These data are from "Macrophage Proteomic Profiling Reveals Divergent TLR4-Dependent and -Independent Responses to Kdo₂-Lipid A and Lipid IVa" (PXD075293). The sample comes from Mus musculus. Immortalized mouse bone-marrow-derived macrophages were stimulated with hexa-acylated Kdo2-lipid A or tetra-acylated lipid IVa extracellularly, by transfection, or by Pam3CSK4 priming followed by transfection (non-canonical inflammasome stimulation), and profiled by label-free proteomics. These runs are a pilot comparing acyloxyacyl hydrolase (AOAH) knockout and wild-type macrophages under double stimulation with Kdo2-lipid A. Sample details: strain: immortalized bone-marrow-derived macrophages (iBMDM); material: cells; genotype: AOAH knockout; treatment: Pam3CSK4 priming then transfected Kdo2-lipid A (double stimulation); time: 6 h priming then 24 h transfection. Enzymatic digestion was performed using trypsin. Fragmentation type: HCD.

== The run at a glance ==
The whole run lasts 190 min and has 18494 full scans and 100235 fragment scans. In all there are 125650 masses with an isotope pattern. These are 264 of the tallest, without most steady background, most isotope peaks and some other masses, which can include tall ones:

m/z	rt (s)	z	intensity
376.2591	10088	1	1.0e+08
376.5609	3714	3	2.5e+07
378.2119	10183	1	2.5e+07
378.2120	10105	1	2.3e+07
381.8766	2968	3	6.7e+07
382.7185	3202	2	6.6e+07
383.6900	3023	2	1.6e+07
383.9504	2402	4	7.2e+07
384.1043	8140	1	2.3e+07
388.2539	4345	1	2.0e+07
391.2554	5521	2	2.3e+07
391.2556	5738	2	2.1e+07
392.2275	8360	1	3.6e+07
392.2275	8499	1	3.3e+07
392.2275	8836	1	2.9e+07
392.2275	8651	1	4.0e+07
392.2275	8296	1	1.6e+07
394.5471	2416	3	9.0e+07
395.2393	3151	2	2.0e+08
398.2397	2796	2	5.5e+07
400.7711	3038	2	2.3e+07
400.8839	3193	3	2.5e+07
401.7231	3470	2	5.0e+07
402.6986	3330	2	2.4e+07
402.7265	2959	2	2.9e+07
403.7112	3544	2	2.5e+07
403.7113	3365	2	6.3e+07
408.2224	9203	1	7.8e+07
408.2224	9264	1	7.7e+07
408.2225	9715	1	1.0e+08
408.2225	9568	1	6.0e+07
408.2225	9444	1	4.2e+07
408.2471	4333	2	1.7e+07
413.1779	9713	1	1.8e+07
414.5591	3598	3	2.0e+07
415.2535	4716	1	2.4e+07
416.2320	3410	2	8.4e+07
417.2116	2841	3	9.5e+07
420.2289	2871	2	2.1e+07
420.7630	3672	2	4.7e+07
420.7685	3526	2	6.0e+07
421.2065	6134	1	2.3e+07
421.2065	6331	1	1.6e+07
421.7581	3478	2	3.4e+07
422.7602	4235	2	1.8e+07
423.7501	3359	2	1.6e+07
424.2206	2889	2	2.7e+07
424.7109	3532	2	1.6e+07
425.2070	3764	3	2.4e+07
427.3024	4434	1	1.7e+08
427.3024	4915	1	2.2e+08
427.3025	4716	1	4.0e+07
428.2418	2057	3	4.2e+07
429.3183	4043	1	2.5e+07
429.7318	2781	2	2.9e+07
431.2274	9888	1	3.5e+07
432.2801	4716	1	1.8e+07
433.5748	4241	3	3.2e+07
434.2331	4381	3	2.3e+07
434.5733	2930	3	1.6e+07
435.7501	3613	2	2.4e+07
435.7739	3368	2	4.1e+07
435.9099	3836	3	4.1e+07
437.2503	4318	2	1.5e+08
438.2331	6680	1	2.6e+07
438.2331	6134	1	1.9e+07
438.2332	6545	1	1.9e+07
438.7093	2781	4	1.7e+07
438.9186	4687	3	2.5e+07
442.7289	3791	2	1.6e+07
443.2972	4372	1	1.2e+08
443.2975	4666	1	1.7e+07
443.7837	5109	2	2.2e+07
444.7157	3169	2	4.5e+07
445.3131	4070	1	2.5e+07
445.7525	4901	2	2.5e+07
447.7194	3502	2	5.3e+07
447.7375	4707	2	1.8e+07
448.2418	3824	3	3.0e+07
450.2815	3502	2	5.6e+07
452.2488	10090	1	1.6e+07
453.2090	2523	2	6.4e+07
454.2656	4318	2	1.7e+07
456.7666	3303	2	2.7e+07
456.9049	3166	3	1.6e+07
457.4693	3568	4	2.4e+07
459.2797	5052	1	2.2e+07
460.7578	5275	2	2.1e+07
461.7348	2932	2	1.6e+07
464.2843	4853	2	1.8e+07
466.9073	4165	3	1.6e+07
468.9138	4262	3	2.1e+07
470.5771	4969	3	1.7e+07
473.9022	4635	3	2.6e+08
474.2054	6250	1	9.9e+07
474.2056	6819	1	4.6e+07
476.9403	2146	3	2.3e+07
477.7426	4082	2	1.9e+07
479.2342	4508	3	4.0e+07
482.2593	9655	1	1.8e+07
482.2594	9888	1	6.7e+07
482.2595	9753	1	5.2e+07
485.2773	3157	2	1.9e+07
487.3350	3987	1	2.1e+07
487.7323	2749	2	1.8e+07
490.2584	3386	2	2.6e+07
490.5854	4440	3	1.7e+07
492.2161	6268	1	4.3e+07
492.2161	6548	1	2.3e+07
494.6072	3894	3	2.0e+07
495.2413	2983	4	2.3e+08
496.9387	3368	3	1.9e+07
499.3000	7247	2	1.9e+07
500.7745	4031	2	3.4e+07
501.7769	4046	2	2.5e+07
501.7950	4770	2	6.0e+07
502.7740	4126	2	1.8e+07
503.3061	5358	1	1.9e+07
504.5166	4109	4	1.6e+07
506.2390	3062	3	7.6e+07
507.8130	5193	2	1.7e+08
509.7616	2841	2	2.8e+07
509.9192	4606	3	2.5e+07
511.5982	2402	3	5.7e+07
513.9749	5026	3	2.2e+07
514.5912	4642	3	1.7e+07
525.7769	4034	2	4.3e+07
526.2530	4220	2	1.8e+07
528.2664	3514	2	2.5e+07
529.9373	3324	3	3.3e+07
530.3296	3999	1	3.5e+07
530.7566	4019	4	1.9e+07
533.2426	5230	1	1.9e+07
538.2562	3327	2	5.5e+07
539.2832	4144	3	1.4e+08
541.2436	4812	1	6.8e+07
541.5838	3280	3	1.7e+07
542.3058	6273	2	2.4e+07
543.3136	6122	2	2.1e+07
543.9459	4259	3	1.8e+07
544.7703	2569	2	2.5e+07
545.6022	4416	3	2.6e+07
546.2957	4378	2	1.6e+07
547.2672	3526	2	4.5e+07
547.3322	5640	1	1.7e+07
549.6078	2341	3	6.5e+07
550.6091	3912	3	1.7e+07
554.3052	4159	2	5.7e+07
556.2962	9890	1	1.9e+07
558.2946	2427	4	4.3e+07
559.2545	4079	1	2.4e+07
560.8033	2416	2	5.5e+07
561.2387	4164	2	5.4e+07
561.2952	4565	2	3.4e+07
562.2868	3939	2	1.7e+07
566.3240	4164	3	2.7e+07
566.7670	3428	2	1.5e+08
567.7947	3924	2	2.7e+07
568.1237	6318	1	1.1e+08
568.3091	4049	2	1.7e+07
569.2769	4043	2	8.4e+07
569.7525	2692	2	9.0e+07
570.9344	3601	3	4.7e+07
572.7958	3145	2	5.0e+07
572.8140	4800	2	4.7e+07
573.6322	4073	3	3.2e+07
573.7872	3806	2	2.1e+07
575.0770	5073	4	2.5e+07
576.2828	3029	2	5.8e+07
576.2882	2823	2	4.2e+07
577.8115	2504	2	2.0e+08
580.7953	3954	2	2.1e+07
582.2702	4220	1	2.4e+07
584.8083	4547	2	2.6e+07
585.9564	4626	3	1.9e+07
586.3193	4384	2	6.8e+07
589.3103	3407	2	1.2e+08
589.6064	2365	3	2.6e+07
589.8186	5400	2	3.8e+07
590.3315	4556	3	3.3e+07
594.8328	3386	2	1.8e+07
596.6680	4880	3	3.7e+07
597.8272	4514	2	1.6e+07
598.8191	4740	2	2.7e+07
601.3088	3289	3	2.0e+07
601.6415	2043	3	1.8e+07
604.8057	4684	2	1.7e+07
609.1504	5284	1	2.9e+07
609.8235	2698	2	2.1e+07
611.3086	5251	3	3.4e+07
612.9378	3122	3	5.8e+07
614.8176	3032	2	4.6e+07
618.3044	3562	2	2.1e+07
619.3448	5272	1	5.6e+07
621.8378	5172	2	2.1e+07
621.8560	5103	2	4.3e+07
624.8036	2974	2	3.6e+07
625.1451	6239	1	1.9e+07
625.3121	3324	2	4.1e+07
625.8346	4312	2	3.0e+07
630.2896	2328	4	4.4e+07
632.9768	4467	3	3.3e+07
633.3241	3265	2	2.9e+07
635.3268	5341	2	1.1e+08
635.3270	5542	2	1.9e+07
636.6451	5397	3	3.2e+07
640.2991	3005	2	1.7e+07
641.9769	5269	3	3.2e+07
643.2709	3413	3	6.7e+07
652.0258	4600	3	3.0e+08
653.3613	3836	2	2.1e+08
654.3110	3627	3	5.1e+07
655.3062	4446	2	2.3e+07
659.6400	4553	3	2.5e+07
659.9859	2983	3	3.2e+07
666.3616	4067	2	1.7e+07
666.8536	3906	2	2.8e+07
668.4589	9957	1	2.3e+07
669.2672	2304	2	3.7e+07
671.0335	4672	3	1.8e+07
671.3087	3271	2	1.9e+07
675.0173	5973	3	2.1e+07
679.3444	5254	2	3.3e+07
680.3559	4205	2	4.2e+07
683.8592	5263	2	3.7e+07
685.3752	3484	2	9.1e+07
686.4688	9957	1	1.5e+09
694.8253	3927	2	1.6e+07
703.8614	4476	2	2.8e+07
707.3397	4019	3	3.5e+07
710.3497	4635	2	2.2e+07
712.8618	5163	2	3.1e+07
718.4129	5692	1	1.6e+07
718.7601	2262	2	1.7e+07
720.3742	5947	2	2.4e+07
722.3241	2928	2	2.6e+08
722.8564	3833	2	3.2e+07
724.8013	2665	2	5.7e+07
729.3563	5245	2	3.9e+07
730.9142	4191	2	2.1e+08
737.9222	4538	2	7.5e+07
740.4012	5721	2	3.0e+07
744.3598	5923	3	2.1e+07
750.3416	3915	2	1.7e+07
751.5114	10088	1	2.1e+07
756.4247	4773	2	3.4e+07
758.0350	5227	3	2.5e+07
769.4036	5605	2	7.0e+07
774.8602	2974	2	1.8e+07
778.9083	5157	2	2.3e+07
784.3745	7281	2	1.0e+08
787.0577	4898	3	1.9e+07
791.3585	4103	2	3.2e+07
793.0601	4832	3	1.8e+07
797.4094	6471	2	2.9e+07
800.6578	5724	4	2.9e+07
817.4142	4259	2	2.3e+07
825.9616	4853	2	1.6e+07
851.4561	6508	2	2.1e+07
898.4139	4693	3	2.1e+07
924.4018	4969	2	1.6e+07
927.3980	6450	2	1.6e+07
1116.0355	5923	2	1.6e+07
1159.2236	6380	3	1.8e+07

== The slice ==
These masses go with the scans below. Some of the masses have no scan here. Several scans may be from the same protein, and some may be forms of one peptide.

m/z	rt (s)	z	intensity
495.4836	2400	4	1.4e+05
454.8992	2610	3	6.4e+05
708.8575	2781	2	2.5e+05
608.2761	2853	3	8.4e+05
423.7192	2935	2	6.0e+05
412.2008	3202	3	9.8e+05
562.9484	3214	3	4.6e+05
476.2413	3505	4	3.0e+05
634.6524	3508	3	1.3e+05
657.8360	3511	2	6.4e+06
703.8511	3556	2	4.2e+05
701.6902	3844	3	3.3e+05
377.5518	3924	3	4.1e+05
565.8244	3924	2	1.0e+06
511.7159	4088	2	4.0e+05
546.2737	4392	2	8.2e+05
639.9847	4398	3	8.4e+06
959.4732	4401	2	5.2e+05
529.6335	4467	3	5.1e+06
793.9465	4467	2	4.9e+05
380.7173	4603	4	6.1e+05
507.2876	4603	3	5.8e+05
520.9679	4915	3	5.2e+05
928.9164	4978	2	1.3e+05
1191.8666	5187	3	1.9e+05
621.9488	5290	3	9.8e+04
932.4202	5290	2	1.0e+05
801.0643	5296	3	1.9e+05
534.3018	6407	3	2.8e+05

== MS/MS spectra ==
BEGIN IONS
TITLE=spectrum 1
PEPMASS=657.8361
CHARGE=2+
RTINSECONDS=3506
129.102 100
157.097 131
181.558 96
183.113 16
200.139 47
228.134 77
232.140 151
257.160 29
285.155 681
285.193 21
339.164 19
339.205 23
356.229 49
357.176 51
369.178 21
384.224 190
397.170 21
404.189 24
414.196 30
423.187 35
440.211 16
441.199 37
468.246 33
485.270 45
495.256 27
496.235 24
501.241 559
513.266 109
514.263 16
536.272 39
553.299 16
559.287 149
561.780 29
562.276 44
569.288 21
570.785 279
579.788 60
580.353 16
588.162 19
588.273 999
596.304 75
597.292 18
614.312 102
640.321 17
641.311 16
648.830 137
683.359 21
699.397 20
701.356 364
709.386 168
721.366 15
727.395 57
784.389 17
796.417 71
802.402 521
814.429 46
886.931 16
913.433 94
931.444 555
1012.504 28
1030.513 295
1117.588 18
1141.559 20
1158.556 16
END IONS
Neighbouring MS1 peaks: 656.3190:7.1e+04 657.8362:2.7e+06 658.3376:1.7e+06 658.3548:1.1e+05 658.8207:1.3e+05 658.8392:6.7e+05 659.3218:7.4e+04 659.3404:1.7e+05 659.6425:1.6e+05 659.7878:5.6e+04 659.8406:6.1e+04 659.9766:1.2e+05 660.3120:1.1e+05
Top candidate: GVQVETISPGDGR (confidence 99%)
From: Peptidyl-prolyl cis-trans isomerase FKBP1A (Fkbp1a, P26883)
Peak labels: {"a2": 129.102, "b2": 157.097, "internal-VQ-CO": 200.139, "internal-VQ": 228.134, "y2": 232.140, "a3": 257.160, "b3": 285.155, "internal-QVE-H2O": 339.164, "a4": 356.229, "internal-QVE": 357.176, "b4": 384.224, "y4": 404.189, "a5": 485.270, "b5-H2O": 495.256, "b5-NH3": 496.235, "y5": 501.241, "b5": 513.266, "y11-H2O++": 570.785, "y11++": 579.788, "y6": 588.273, "b6-H2O": 596.304, "b6": 614.312, "prec-H2O++": 648.830, "a7": 699.397, "y7": 701.356, "b7-H2O": 709.386, "b7": 727.395, "y8-H2O": 784.389, "b8-H2O": 796.417, "y8": 802.402, "b8": 814.429, "y9-H2O": 913.433, "y9": 931.444, "y10-H2O": 1012.504, "y10": 1030.513}

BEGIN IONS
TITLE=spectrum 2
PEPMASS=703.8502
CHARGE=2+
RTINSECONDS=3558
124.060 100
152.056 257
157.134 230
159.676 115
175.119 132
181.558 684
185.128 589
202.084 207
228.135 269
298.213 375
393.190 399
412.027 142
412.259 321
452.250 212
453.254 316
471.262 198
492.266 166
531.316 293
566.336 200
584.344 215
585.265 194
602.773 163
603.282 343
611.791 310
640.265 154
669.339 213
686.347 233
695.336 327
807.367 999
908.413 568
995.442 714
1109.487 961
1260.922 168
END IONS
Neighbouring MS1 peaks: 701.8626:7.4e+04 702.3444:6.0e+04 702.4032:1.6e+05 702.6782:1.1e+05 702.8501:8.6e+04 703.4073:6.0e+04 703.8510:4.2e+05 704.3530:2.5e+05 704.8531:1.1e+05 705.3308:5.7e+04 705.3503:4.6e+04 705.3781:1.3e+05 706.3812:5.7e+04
Top candidate: ALINSTGEEVAM(ox)R (confidence 99%)
From: Prelamin-A/C (Lmna, P48678)
Peak labels: {"a2": 157.134, "y1": 175.119, "b2": 185.128, "internal-NS": 202.084, "internal-IN": 228.135, "b3": 298.213, "y3": 393.190, "b4": 412.259, "y11++": 611.791, "y6-CH4SO": 686.347, "prec-NH3++": 695.336, "y7": 807.367, "y8": 908.413, "y9": 995.442, "y10": 1109.487}

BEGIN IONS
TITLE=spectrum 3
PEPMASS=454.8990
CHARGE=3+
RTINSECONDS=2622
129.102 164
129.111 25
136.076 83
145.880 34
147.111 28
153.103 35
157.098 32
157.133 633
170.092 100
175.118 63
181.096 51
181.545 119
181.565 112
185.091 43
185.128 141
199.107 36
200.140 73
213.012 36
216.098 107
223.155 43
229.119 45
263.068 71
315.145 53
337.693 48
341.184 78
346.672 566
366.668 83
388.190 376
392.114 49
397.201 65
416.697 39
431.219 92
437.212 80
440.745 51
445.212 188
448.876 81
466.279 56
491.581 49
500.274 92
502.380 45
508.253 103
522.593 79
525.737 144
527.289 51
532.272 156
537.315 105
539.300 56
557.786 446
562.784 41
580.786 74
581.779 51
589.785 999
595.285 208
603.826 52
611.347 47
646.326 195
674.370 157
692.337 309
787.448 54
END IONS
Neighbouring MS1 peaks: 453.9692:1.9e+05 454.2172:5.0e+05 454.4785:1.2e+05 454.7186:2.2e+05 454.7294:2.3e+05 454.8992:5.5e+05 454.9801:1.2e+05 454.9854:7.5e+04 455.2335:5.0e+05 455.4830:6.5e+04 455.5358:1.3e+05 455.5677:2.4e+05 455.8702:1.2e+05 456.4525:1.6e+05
Top candidate: ALDM(ox)EIHAYRK (confidence 99%)
From: Prelamin-A/C (Lmna, P48678)
Peak labels: {"y1-H2O": 129.102, "imm. Y": 136.076, "y1": 147.111, "a2": 157.133, "b2": 185.128, "y5++": 337.693, "internal-DM(ox)E": 392.114, "y10+++": 431.219, "y3": 466.279, "y8-CH4SO++": 500.274, "y8++": 532.272, "y4": 537.315, "y9-CH4SO++": 557.786, "y9-H2O++": 580.786, "y9++": 589.785, "y10++": 646.326, "y5": 674.370, "y6": 787.448}

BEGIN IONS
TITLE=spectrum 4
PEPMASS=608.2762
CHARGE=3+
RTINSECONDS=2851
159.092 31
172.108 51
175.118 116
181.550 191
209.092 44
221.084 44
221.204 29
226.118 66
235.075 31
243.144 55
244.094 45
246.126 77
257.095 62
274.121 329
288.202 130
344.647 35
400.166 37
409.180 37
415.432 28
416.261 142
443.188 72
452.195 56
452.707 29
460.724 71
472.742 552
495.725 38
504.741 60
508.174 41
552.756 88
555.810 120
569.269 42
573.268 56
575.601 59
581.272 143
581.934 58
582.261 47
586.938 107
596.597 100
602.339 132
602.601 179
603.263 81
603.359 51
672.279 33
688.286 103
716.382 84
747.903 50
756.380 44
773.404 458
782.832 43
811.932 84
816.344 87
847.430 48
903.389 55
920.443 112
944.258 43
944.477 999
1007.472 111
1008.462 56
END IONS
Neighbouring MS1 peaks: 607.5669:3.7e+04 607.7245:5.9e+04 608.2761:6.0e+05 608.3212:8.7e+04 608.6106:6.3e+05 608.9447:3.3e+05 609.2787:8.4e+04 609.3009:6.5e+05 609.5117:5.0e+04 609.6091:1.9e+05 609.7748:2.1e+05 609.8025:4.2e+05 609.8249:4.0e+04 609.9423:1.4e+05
Top candidate: NKSNEDQSM(ox)GNWQIR (confidence 99%)
From: Prelamin-A/C (Lmna, P48678)
Peak labels: {"imm. W": 159.092, "y1": 175.118, "b2-NH3": 226.118, "b2": 243.144, "y2": 288.202, "b6++": 344.647, "b7-NH3++": 400.166, "y3": 416.261, "b8-H2O++": 443.188, "b8++": 452.195, "y7++": 460.724, "y8-NH3++": 495.725, "b5": 573.268, "prec-CH4SO+++": 586.938, "y4": 602.339, "prec-NH3+++": 602.601, "b6": 688.286, "y5": 716.382, "y6-NH3": 756.380, "y6": 773.404, "b7": 816.344, "b8": 903.389, "y7": 920.443, "y8": 1007.472}

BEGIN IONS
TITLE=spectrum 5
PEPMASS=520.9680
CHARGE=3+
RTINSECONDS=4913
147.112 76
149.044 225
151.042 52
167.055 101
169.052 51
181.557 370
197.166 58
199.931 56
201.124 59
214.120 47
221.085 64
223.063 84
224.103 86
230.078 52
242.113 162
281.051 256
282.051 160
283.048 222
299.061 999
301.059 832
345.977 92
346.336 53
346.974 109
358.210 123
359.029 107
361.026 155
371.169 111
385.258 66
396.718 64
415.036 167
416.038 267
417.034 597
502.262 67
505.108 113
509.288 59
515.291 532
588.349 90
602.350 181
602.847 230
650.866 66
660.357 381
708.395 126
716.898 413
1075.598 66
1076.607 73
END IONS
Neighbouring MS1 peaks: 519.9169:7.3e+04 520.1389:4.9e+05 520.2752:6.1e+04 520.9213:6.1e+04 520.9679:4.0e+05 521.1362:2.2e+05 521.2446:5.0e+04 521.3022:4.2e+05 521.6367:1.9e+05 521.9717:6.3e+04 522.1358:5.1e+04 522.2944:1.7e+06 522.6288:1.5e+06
Top candidate: KLDFLRPFSVPNK (confidence 99%)
From: Proteasome subunit beta type-7 (Psmb7, P70195)
Peak labels: {"y1": 147.112, "y3": 358.210, "b8++": 509.288, "prec-NH3+++": 515.291, "b10++": 602.350, "y10++": 602.847, "b11++": 650.866, "y11++": 660.357, "y12-NH3++": 708.395, "y12++": 716.898}

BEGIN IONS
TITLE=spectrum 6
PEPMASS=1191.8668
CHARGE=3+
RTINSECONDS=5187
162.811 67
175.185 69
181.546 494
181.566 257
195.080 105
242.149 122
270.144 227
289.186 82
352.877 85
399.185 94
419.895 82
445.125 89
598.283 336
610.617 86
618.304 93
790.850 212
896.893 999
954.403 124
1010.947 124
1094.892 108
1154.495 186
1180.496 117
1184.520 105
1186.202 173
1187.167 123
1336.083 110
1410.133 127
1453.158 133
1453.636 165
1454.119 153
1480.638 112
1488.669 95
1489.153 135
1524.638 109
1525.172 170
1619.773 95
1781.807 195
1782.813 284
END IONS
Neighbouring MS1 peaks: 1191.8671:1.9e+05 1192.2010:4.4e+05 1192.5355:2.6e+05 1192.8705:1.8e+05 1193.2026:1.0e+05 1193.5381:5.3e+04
Top candidate: (ac)-AGVEQAASFGGHLNGDLDPDDREEGTSSTAEEAAK (confidence 90%)
From: Methionine aminopeptidase 2 (Metap2, O08663)
Peak labels: {"a3": 242.149, "b3": 270.144, "y3": 289.186, "b4": 399.185, "b6": 598.283, "y6": 618.304, "y15++": 790.850, "y17++": 896.893, "y18++": 954.403, "y19++": 1010.947, "prec-NH3+++": 1186.202, "y26++": 1336.083, "y29++": 1488.669, "b18": 1781.807, "b18 isotope": 1782.813}

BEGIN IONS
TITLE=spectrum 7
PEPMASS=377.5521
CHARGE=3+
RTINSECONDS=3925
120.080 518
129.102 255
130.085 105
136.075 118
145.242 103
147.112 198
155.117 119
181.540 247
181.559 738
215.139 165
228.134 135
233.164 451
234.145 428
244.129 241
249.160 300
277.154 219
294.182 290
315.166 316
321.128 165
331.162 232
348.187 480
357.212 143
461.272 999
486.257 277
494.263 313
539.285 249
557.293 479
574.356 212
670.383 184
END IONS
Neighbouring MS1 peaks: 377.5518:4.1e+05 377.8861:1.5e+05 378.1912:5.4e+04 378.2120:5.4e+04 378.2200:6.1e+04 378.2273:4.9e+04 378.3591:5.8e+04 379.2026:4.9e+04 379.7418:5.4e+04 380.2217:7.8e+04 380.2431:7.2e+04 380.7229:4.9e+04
Top candidate: KDLEALLNSK (confidence 99%)
From: Prelamin-A/C (Lmna, P48678)
Peak labels: {"y1-H2O": 129.102, "y1-NH3": 130.085, "y1": 147.112, "internal-LN": 228.134, "y2": 234.145, "b2": 244.129, "internal-LNS": 315.166, "y3-NH3": 331.162, "y3": 348.187, "b3": 357.212, "y4": 461.272, "b4": 486.257, "b5-H2O": 539.285, "b5": 557.293, "y5": 574.356, "b6": 670.383}

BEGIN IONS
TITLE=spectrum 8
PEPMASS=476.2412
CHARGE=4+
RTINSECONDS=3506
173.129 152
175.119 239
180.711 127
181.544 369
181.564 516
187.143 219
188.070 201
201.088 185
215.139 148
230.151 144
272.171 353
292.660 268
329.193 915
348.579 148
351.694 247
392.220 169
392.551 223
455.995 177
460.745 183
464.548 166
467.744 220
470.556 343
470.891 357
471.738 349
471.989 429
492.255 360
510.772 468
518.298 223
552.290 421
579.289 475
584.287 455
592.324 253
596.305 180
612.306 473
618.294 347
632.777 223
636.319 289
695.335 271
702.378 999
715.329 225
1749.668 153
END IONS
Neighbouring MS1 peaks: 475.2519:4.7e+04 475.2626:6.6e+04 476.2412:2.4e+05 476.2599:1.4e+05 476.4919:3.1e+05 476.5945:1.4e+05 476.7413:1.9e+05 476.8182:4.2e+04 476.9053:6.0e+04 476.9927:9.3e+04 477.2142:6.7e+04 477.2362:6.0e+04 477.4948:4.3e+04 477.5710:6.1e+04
Top candidate: GVKIDKTDYM(ox)VGSYGPR (confidence 99%)
From: Rho GDP-dissociation inhibitor 1 (Arhgdia, Q99PT1)
Peak labels: {"y1": 175.119, "y2": 272.171, "y3": 329.193, "prec-H2O++++": 471.738, "prec-NH3++++": 471.989, "y4": 492.255, "b9++": 510.772, "y5": 579.289, "b10++": 584.287, "y6-H2O": 618.294, "y6": 636.319, "y12++": 695.335}

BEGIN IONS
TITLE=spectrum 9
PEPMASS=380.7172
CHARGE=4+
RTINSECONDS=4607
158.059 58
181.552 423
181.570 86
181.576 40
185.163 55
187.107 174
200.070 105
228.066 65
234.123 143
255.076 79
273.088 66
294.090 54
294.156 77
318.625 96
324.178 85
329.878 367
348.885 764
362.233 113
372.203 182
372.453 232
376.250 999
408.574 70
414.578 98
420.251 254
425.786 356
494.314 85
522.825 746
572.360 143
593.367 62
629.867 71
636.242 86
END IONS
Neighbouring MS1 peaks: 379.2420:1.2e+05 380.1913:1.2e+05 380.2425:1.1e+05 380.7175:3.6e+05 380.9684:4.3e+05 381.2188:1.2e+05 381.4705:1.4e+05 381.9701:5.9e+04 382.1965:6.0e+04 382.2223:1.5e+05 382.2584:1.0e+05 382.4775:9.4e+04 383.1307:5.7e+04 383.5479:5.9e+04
Top candidate: NFDVGHVPIRLPR (confidence 99%)
From: Methionine aminopeptidase 2 (Metap2, O08663)
Peak labels: {"a2": 234.123, "internal-VGH": 294.156, "y8+++": 329.878, "y9+++": 348.885, "y6++": 376.250, "y11+++": 420.251, "y7++": 425.786, "y8++": 494.314, "y9++": 522.825, "y10++": 572.360, "y11++": 629.867}

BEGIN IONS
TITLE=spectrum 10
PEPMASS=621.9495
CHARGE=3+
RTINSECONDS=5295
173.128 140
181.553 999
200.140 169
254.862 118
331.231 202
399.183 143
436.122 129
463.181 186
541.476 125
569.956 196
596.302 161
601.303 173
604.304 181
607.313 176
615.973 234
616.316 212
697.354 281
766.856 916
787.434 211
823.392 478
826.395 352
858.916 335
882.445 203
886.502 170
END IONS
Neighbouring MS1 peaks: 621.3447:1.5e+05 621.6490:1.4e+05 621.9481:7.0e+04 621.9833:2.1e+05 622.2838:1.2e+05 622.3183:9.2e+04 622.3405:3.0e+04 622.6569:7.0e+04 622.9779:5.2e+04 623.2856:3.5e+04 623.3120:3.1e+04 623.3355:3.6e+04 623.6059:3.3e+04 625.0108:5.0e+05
Top candidate: M(ox)EEGEVYAIETFGSTGK (confidence 90%)
From: Methionine aminopeptidase 2 (Metap2, O08663)
Peak labels: {"y6": 596.302, "y7": 697.354, "y8": 826.395, "y16++": 858.916}

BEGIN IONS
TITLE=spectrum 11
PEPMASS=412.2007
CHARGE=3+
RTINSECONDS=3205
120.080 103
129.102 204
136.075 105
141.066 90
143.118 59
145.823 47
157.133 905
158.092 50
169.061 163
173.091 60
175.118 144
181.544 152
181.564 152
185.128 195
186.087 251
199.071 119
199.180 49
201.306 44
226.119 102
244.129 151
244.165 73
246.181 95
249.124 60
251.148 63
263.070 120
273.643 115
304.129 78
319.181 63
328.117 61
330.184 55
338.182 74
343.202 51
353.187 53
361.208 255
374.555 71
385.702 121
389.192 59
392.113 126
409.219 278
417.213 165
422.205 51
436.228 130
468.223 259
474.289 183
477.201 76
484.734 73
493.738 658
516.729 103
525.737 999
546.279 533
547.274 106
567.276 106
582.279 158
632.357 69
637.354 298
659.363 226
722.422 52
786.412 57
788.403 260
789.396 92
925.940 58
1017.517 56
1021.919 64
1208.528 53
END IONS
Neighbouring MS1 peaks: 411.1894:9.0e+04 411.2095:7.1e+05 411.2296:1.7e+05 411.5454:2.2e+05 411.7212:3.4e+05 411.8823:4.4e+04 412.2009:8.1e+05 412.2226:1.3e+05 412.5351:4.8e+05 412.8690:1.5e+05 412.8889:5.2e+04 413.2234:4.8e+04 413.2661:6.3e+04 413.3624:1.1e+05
Against scan 3, this peptide measures about 128.09 Da lighter. Recurring here: that scan's b2. Moved by the same mass, divided by the ion's charge: that scan's y3 to 338.182 (y2 here), y4 to 409.219 (y3 here), y5 to 546.279 (y4 here), y5++ to 273.643 (y4++ here), y6 to 659.363 (y5 here).
Top candidate: ALDM(ox)EIHAYR (confidence 99%)
From: Prelamin-A/C (Lmna, P48678)
Peak labels: {"imm. Y": 136.075, "a2": 157.133, "y1-NH3": 158.092, "y1": 175.118, "b2": 185.128, "internal-IH": 251.148, "internal-DM(ox)": 263.070, "y4++": 273.643, "y5++": 330.184, "y2": 338.182, "y6-H2O++": 385.702, "internal-DM(ox)E": 392.113, "y3": 409.219, "y7-CH4SO++": 436.228, "y7++": 468.223, "y8-CH4SO++": 493.738, "y8-H2O++": 516.729, "y8++": 525.737, "y4": 546.279, "y9++": 582.279, "y5": 659.363, "y6": 788.403}

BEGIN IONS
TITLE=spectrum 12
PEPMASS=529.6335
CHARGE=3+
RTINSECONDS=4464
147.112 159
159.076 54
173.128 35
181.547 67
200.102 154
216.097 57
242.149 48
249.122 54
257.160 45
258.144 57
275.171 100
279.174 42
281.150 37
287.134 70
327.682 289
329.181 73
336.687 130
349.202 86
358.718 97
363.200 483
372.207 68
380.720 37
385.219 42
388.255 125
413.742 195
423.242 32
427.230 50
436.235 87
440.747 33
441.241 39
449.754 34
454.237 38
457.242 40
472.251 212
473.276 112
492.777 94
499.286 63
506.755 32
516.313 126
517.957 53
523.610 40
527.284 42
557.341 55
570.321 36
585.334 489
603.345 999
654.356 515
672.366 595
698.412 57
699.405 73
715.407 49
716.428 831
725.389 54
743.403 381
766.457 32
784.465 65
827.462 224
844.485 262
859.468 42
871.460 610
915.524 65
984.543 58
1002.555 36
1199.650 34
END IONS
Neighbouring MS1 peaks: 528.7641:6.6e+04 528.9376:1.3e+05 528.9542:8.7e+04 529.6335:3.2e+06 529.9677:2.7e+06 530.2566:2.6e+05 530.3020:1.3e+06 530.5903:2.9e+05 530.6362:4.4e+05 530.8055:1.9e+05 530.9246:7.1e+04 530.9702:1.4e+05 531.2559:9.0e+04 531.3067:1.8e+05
Top candidate: RIDSLSAQLSQLQK (confidence 99%)
From: Prelamin-A/C (Lmna, P48678)
Peak labels: {"y1": 147.112, "internal-SA": 159.076, "internal-AQ": 200.102, "internal-SQ": 216.097, "internal-QL": 242.149, "y2-H2O": 257.160, "y2-NH3": 258.144, "y2": 275.171, "internal-SAQ": 287.134, "b6-H2O++": 327.682, "internal-QLS": 329.181, "b6++": 336.687, "y6++": 358.718, "b7-H2O++": 363.200, "b7++": 372.207, "b3": 385.219, "y3": 388.255, "y7-H2O++": 413.742, "b8-H2O++": 427.230, "b8++": 436.235, "y8-NH3++": 449.754, "b4-H2O": 454.237, "internal-QLSQ": 457.242, "b4": 472.251, "b9++": 492.777, "y4-NH3": 499.286, "y4": 516.313, "b10-H2O++": 527.284, "a5": 557.341, "b5": 585.334, "y5": 603.345, "b6-H2O": 654.356, "b6": 672.366, "y6-H2O": 698.412, "y6-NH3": 699.405, "a7": 715.407, "y6": 716.428, "b7-H2O": 725.389, "b7": 743.403, "y7-NH3": 827.462, "y7": 844.485, "b8": 871.460, "y8": 915.524, "b9": 984.543, "y9": 1002.555}

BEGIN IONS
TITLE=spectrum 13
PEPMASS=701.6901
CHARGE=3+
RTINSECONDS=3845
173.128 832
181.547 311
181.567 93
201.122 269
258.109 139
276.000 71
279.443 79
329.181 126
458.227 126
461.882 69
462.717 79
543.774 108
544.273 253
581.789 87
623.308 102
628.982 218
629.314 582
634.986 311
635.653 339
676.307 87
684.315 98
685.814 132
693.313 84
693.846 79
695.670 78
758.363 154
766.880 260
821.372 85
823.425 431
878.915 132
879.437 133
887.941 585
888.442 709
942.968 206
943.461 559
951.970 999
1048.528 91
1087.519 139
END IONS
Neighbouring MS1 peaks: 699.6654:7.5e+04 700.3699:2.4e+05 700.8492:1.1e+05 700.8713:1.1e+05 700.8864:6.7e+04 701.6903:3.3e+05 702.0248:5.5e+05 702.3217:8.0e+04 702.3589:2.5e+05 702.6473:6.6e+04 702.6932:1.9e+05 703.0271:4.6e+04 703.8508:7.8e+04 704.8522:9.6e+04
Top candidate: SIQEIQELDK(cam)DDESLRK (confidence 10%) or SIQEIQELDKDDE(cam)SLRK (confidence 5%) or SIQEIQELDKDD(cam)ESLRK (confidence 5%) or SIQEIQELDKD(cam)DESLRK (confidence 5%) or anything else (confidence 75%)
The fragments leave the site open.
From: Rho GDP-dissociation inhibitor 1 (Arhgdia, Q99PT1), if the peptide is right
Peak labels under the best match: {"a2": 173.128, "b2": 201.122, "internal-QE": 258.109, "b3": 329.181, "b4": 458.227, "y9++": 581.789, "y15+++": 634.986, "y11-H2O++": 693.846, "y12-NH3++": 758.363, "y12++": 766.880, "y13++": 823.425, "y14-NH3++": 879.437, "y14++": 887.941, "y14++ isotope": 888.442, "y15-H2O++": 942.968, "y15-NH3++": 943.461, "y15++": 951.970}

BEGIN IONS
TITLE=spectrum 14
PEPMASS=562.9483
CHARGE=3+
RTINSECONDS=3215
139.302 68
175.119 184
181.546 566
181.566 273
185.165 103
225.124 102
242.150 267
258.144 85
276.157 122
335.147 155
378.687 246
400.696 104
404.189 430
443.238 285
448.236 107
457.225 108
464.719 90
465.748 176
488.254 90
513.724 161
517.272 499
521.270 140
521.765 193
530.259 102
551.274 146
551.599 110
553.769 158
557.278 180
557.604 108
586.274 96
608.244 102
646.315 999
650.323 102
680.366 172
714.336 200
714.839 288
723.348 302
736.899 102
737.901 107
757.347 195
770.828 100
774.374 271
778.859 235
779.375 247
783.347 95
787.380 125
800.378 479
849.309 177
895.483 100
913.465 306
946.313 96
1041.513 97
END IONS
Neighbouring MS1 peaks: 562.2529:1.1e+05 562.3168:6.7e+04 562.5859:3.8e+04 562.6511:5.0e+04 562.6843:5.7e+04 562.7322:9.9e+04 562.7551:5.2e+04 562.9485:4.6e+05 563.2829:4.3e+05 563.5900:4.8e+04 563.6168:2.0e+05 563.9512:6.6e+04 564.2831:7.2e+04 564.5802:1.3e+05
Top candidate: LQEK(cam)EDLQELNDR (confidence 30%) or LQEKED(cam)LQELNDR (confidence 15%) or LQEKE(cam)DLQELNDR (confidence 15%) or LQE(cam)KEDLQELNDR (confidence 15%) or anything else (confidence 25%)
The fragments leave the site open.
From: Prelamin-A/C (Lmna, P48678), if the peptide is right
Peak labels under the best match: {"y1": 175.119, "b2-NH3": 225.124, "b2": 242.150, "y6-H2O++": 378.687, "b6++": 400.696, "y3": 404.189, "y4": 517.272, "b8++": 521.270, "prec-NH3+++": 557.278, "y5": 646.315, "y11-H2O++": 714.336, "y11-NH3++": 714.839, "y11++": 723.348, "y6-NH3": 757.347, "y6": 774.374, "y12-NH3++": 778.859, "b6-NH3": 783.347, "y12++": 787.380, "b6": 800.378, "b7": 913.465, "b8": 1041.513}

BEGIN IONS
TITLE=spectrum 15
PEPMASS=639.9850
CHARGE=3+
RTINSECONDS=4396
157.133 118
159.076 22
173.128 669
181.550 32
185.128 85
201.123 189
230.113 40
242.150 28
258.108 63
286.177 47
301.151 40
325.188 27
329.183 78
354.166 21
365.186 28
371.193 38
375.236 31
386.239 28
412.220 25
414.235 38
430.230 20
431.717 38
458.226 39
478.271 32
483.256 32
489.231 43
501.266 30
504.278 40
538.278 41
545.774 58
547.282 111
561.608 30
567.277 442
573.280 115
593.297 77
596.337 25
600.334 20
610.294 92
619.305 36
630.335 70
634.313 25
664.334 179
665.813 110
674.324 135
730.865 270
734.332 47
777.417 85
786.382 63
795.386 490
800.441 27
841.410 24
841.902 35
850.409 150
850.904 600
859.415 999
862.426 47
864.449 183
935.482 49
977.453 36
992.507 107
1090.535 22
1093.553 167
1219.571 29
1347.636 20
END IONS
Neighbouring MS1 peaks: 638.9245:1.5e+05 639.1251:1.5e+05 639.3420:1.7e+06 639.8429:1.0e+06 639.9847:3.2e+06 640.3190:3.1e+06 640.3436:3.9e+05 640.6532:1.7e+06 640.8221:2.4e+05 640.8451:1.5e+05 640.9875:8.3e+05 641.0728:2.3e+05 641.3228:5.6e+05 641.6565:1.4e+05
Top candidate: SIQEIQELDKDDESLR (confidence 99%)
From: Rho GDP-dissociation inhibitor 1 (Arhgdia, Q99PT1)
Peak labels: {"a2": 173.128, "b2": 201.123, "internal-QE-CO": 230.113, "internal-IQ": 242.150, "internal-QE": 258.108, "y5-H2O++": 301.151, "b3": 329.183, "internal-IQE": 371.193, "y3": 375.236, "a4": 430.230, "y7++": 431.717, "b4": 458.226, "y8++": 489.231, "y4": 504.278, "y9++": 545.774, "y14+++": 573.280, "y10++": 610.294, "y5": 619.305, "prec-NH3+++": 634.313, "y11-NH3++": 665.813, "y11++": 674.324, "y12++": 730.865, "y6": 734.332, "y13-H2O++": 786.382, "y13++": 795.386, "y14-H2O++": 850.409, "y14-NH3++": 850.904, "y14++": 859.415, "y7": 862.426, "y8": 977.453, "y9": 1090.535, "y10": 1219.571, "y11": 1347.636}
Probably co-isolated: AITGASLADIM(ox)AK, 2+, precursor 639.34. Ions: b2 185.128, b3 286.177, y3 365.186, b5 414.235, y4 478.271, b6 501.266, y5 593.297, y6 664.334, y7 777.417, y8 864.449, y9 935.482, y10 992.507, y11 1093.553

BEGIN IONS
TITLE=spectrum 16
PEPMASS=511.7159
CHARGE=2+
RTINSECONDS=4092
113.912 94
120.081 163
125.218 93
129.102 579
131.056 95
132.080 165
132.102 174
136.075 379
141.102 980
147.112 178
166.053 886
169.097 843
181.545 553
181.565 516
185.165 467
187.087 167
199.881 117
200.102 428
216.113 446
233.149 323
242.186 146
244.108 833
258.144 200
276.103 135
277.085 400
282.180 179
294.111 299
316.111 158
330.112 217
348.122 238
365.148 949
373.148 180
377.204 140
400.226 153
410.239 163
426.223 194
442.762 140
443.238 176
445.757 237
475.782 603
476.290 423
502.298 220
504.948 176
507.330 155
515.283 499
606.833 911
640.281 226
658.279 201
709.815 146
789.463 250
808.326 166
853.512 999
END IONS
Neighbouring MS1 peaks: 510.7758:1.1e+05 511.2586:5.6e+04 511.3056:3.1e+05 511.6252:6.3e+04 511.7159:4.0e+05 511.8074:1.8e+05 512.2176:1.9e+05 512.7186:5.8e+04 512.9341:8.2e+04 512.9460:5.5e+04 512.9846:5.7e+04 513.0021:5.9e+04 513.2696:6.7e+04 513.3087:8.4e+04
Top candidate: GWEEGVAQM(ox) (confidence 99%)
From: Peptidyl-prolyl cis-trans isomerase FKBP1A (Fkbp1a, P26883)
Peak labels: {"y1": 166.053, "a2": 216.113, "b2": 244.108, "y2-H2O": 276.103, "y2-NH3": 277.085, "y2": 294.111, "internal-EEG": 316.111, "y3-NH3": 348.122, "y3": 365.148, "b3": 373.148, "b6": 658.279}

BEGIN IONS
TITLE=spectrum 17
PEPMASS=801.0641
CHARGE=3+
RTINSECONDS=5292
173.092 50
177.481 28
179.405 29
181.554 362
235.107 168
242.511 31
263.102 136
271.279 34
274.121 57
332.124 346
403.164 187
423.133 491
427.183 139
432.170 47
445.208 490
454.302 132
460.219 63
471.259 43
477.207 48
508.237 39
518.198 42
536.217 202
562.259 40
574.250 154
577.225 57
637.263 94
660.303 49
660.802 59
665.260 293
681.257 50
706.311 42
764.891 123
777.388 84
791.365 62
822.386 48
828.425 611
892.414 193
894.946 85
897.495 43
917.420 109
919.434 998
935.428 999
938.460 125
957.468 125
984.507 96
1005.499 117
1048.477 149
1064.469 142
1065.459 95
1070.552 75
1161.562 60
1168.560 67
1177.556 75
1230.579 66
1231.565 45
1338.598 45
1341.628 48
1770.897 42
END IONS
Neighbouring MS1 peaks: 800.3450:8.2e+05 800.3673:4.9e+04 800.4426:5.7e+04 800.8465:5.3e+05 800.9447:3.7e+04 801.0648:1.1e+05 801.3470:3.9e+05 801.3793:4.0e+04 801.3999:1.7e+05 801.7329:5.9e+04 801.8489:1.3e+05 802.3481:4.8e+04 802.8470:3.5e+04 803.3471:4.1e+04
Top candidate: GGPGSAVSPYPSFNVSSDVAALH(cam)K (confidence 25%) or GGPGSAVSPYPSFNVSSD(cam)VAALHK (confidence 10%) or anything else (confidence 65%)
The fragments leave the site open.
From: Annexin A1 (Anxa1, P10107), if the peptide is right
Peak labels under the best match: {"y14++": 764.891, "y16++": 894.946, "y17++": 938.460, "y9": 984.507}

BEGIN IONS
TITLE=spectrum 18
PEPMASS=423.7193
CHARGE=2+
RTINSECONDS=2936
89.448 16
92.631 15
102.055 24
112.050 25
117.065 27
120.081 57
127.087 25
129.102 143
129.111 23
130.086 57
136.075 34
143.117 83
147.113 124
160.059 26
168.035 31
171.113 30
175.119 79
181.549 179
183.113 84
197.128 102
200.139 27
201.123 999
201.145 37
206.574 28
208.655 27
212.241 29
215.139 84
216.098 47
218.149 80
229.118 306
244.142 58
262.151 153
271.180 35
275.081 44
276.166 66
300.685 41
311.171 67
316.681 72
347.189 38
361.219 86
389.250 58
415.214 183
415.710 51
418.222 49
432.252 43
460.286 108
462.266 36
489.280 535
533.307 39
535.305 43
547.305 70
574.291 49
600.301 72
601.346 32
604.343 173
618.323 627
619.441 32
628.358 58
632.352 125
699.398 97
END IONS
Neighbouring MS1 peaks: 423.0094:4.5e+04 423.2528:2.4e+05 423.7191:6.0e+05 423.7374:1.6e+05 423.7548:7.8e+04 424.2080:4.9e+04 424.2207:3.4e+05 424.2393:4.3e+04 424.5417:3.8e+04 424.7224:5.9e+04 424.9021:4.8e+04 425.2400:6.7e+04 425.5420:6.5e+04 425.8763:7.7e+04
Top candidate: DLEGAVSR (confidence 95%)
From: Pinin (Pnn, O35691)
Peak labels: {"imm. E": 102.055, "internal-AV-CO": 143.117, "internal-AV": 171.113, "y1": 175.119, "a2": 201.123, "b2": 229.118, "y2-H2O": 244.142, "y2": 262.151, "y3": 361.219, "y4": 432.252, "y5": 489.280, "y6": 618.323}

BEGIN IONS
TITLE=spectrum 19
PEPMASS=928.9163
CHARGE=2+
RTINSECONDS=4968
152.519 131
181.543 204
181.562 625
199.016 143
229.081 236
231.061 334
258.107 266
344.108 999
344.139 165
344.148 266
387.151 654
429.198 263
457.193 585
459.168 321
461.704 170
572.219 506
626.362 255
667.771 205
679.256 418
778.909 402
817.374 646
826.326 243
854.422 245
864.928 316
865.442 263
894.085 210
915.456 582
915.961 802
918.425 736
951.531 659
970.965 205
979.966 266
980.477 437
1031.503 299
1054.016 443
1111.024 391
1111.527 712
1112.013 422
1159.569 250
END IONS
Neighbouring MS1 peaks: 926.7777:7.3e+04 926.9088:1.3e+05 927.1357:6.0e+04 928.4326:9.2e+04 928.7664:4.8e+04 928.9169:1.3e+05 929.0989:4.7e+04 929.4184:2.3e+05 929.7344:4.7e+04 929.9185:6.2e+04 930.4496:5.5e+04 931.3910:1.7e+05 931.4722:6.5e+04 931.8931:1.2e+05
Top candidate: (cam)-AEEYEFLTPM(ox)EEAPK (confidence 30%) or anything else (confidence 70%)
From: Rho GDP-dissociation inhibitor 1 (Arhgdia, Q99PT1), if the peptide is right
Peak labels: {"b2": 258.107, "b3": 387.151, "b5": 679.256, "y7": 817.374, "b6": 826.326, "y8-CH4SO": 854.422, "y8": 918.425, "y9": 1031.503}

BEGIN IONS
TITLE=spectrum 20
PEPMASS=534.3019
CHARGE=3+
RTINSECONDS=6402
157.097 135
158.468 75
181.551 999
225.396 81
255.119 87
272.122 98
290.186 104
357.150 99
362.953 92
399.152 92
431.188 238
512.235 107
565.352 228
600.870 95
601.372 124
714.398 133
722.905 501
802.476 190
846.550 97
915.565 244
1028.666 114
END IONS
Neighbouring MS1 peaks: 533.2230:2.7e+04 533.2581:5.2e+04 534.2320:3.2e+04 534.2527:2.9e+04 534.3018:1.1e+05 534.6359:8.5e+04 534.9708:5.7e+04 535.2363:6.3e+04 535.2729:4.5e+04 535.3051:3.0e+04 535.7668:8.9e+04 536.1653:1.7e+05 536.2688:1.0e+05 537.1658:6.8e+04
Top candidate: GVDEATIIDILTK(cam)R (confidence 50%) or GVDEATIID(cam)ILTKR (confidence 20%) or anything else (confidence 30%)
The fragments leave the site open.
From: Annexin A1 (Anxa1, P10107), if the peptide is right
Peak labels under the best match: {"b2": 157.097, "b3": 272.122, "y9++": 565.352, "y10++": 600.870, "y10++ isotope": 601.372, "y12-NH3++": 714.398, "y12++": 722.905, "y6": 802.476, "y7": 915.565}

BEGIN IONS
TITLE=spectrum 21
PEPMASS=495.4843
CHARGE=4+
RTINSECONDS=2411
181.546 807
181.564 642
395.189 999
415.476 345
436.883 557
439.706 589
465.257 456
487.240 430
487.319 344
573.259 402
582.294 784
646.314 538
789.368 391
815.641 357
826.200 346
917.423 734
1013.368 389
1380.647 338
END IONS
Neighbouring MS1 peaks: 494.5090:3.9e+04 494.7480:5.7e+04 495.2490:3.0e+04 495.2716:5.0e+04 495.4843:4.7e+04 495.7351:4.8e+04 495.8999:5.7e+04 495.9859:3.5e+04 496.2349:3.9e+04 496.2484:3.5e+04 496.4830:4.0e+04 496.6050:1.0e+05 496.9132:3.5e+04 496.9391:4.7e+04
Top candidate: NKSNEDQSM(ox)GNWQIRR (confidence 90%)
From: Prelamin-A/C (Lmna, P48678)
Peak labels: {"y7++": 465.257, "b5": 573.259, "y9++": 582.294, "y10++": 646.314}

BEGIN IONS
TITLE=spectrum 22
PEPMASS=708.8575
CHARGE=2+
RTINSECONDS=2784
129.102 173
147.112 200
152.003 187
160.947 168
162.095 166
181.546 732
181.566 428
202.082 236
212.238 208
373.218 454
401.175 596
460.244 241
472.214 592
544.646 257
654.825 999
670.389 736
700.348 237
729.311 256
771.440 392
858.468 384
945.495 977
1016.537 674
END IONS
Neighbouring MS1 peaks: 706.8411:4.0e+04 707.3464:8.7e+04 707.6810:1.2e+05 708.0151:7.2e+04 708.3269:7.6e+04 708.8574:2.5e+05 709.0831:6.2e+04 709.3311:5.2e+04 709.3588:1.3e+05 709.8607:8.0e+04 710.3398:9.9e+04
Top candidate: (cam)-SGAQASSTPLSPTR (confidence 70%) or anything else (confidence 30%)
From: Prelamin-A/C (Lmna, P48678), if the peptide is right
Peak labels: {"b2": 202.082, "y3": 373.218, "b4": 401.175, "y4": 460.244, "b5": 472.214, "y6": 670.389, "prec-NH3++": 700.348, "b8-H2O": 729.311, "y7": 771.440, "y8": 858.468, "y9": 945.495, "y10": 1016.537}

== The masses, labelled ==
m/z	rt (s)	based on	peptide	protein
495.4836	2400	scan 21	NKSNEDQSM(ox)GNWQIRR	Lmna
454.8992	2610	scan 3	ALDM(ox)EIHAYRK	Lmna
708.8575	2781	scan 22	(cam)-SGAQASSTPLSPTR (uncertain)	Lmna, if the peptide is right
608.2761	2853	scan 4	NKSNEDQSM(ox)GNWQIR	Lmna
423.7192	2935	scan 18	DLEGAVSR	Pnn
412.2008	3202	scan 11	ALDM(ox)EIHAYR	Lmna
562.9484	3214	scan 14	LQEK(cam)EDLQELNDR (only a guess)	Lmna, if the peptide is right
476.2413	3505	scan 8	GVKIDKTDYM(ox)VGSYGPR	Arhgdia
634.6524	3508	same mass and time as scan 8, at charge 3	GVKIDKTDYM(ox)VGSYGPR	Arhgdia
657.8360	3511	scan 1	GVQVETISPGDGR	Fkbp1a
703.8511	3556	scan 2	ALINSTGEEVAM(ox)R	Lmna
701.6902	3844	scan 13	SIQEIQELDK(cam)DDESLRK (only a guess)	Arhgdia, if the peptide is right
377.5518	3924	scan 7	KDLEALLNSK	Lmna
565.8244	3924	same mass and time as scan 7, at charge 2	KDLEALLNSK	Lmna
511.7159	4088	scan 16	GWEEGVAQM(ox)	Fkbp1a
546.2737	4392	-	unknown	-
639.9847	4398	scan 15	SIQEIQELDKDDESLR	Arhgdia
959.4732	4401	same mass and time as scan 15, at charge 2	SIQEIQELDKDDESLR	Arhgdia
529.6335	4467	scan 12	RIDSLSAQLSQLQK	Lmna
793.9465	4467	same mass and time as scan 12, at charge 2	RIDSLSAQLSQLQK	Lmna
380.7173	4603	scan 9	NFDVGHVPIRLPR	Metap2
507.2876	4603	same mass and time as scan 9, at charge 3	NFDVGHVPIRLPR	Metap2
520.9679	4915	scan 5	KLDFLRPFSVPNK	Psmb7
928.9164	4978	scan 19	(cam)-AEEYEFLTPM(ox)EEAPK (only a guess)	Arhgdia, if the peptide is right
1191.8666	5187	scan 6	(ac)-AGVEQAASFGGHLNGDLDPDDREEGTSSTAEEAAK	Metap2
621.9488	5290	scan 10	M(ox)EEGEVYAIETFGSTGK	Metap2
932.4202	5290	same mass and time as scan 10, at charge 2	M(ox)EEGEVYAIETFGSTGK	Metap2
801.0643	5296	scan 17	GGPGSAVSPYPSFNVSSDVAALH(cam)K (only a guess)	Anxa1, if the peptide is right
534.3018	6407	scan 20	GVDEATIIDILTK(cam)R (uncertain)	Anxa1, if the peptide is right

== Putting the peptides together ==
- Scans 1 and 16: 2 peptides of Peptidyl-prolyl cis-trans isomerase FKBP1A (Fkbp1a, P26883). These scans cover residues 2-14 and 59-67 of its 108 residues.
- Scans 2, 3, 4, 7, 11, 12 and 21: 7 peptides of Prelamin-A/C (Lmna, P48678). These scans cover residues 135-144, 298-311, 368-378, 456-471 and 529-541 of its 665 residues. Scans 14 and 22 may belong here too.
- Scans 6, 9 and 10: 3 peptides of Methionine aminopeptidase 2 (Metap2, O08663). These scans cover residues 2-36, 355-371 and 386-398 of its 478 residues.
- Scans 8 and 15: 2 peptides of Rho GDP-dissociation inhibitor 1 (Arhgdia, Q99PT1). These scans cover residues 34-49 and 136-152 of its 204 residues. Scans 13 and 19 may belong here too.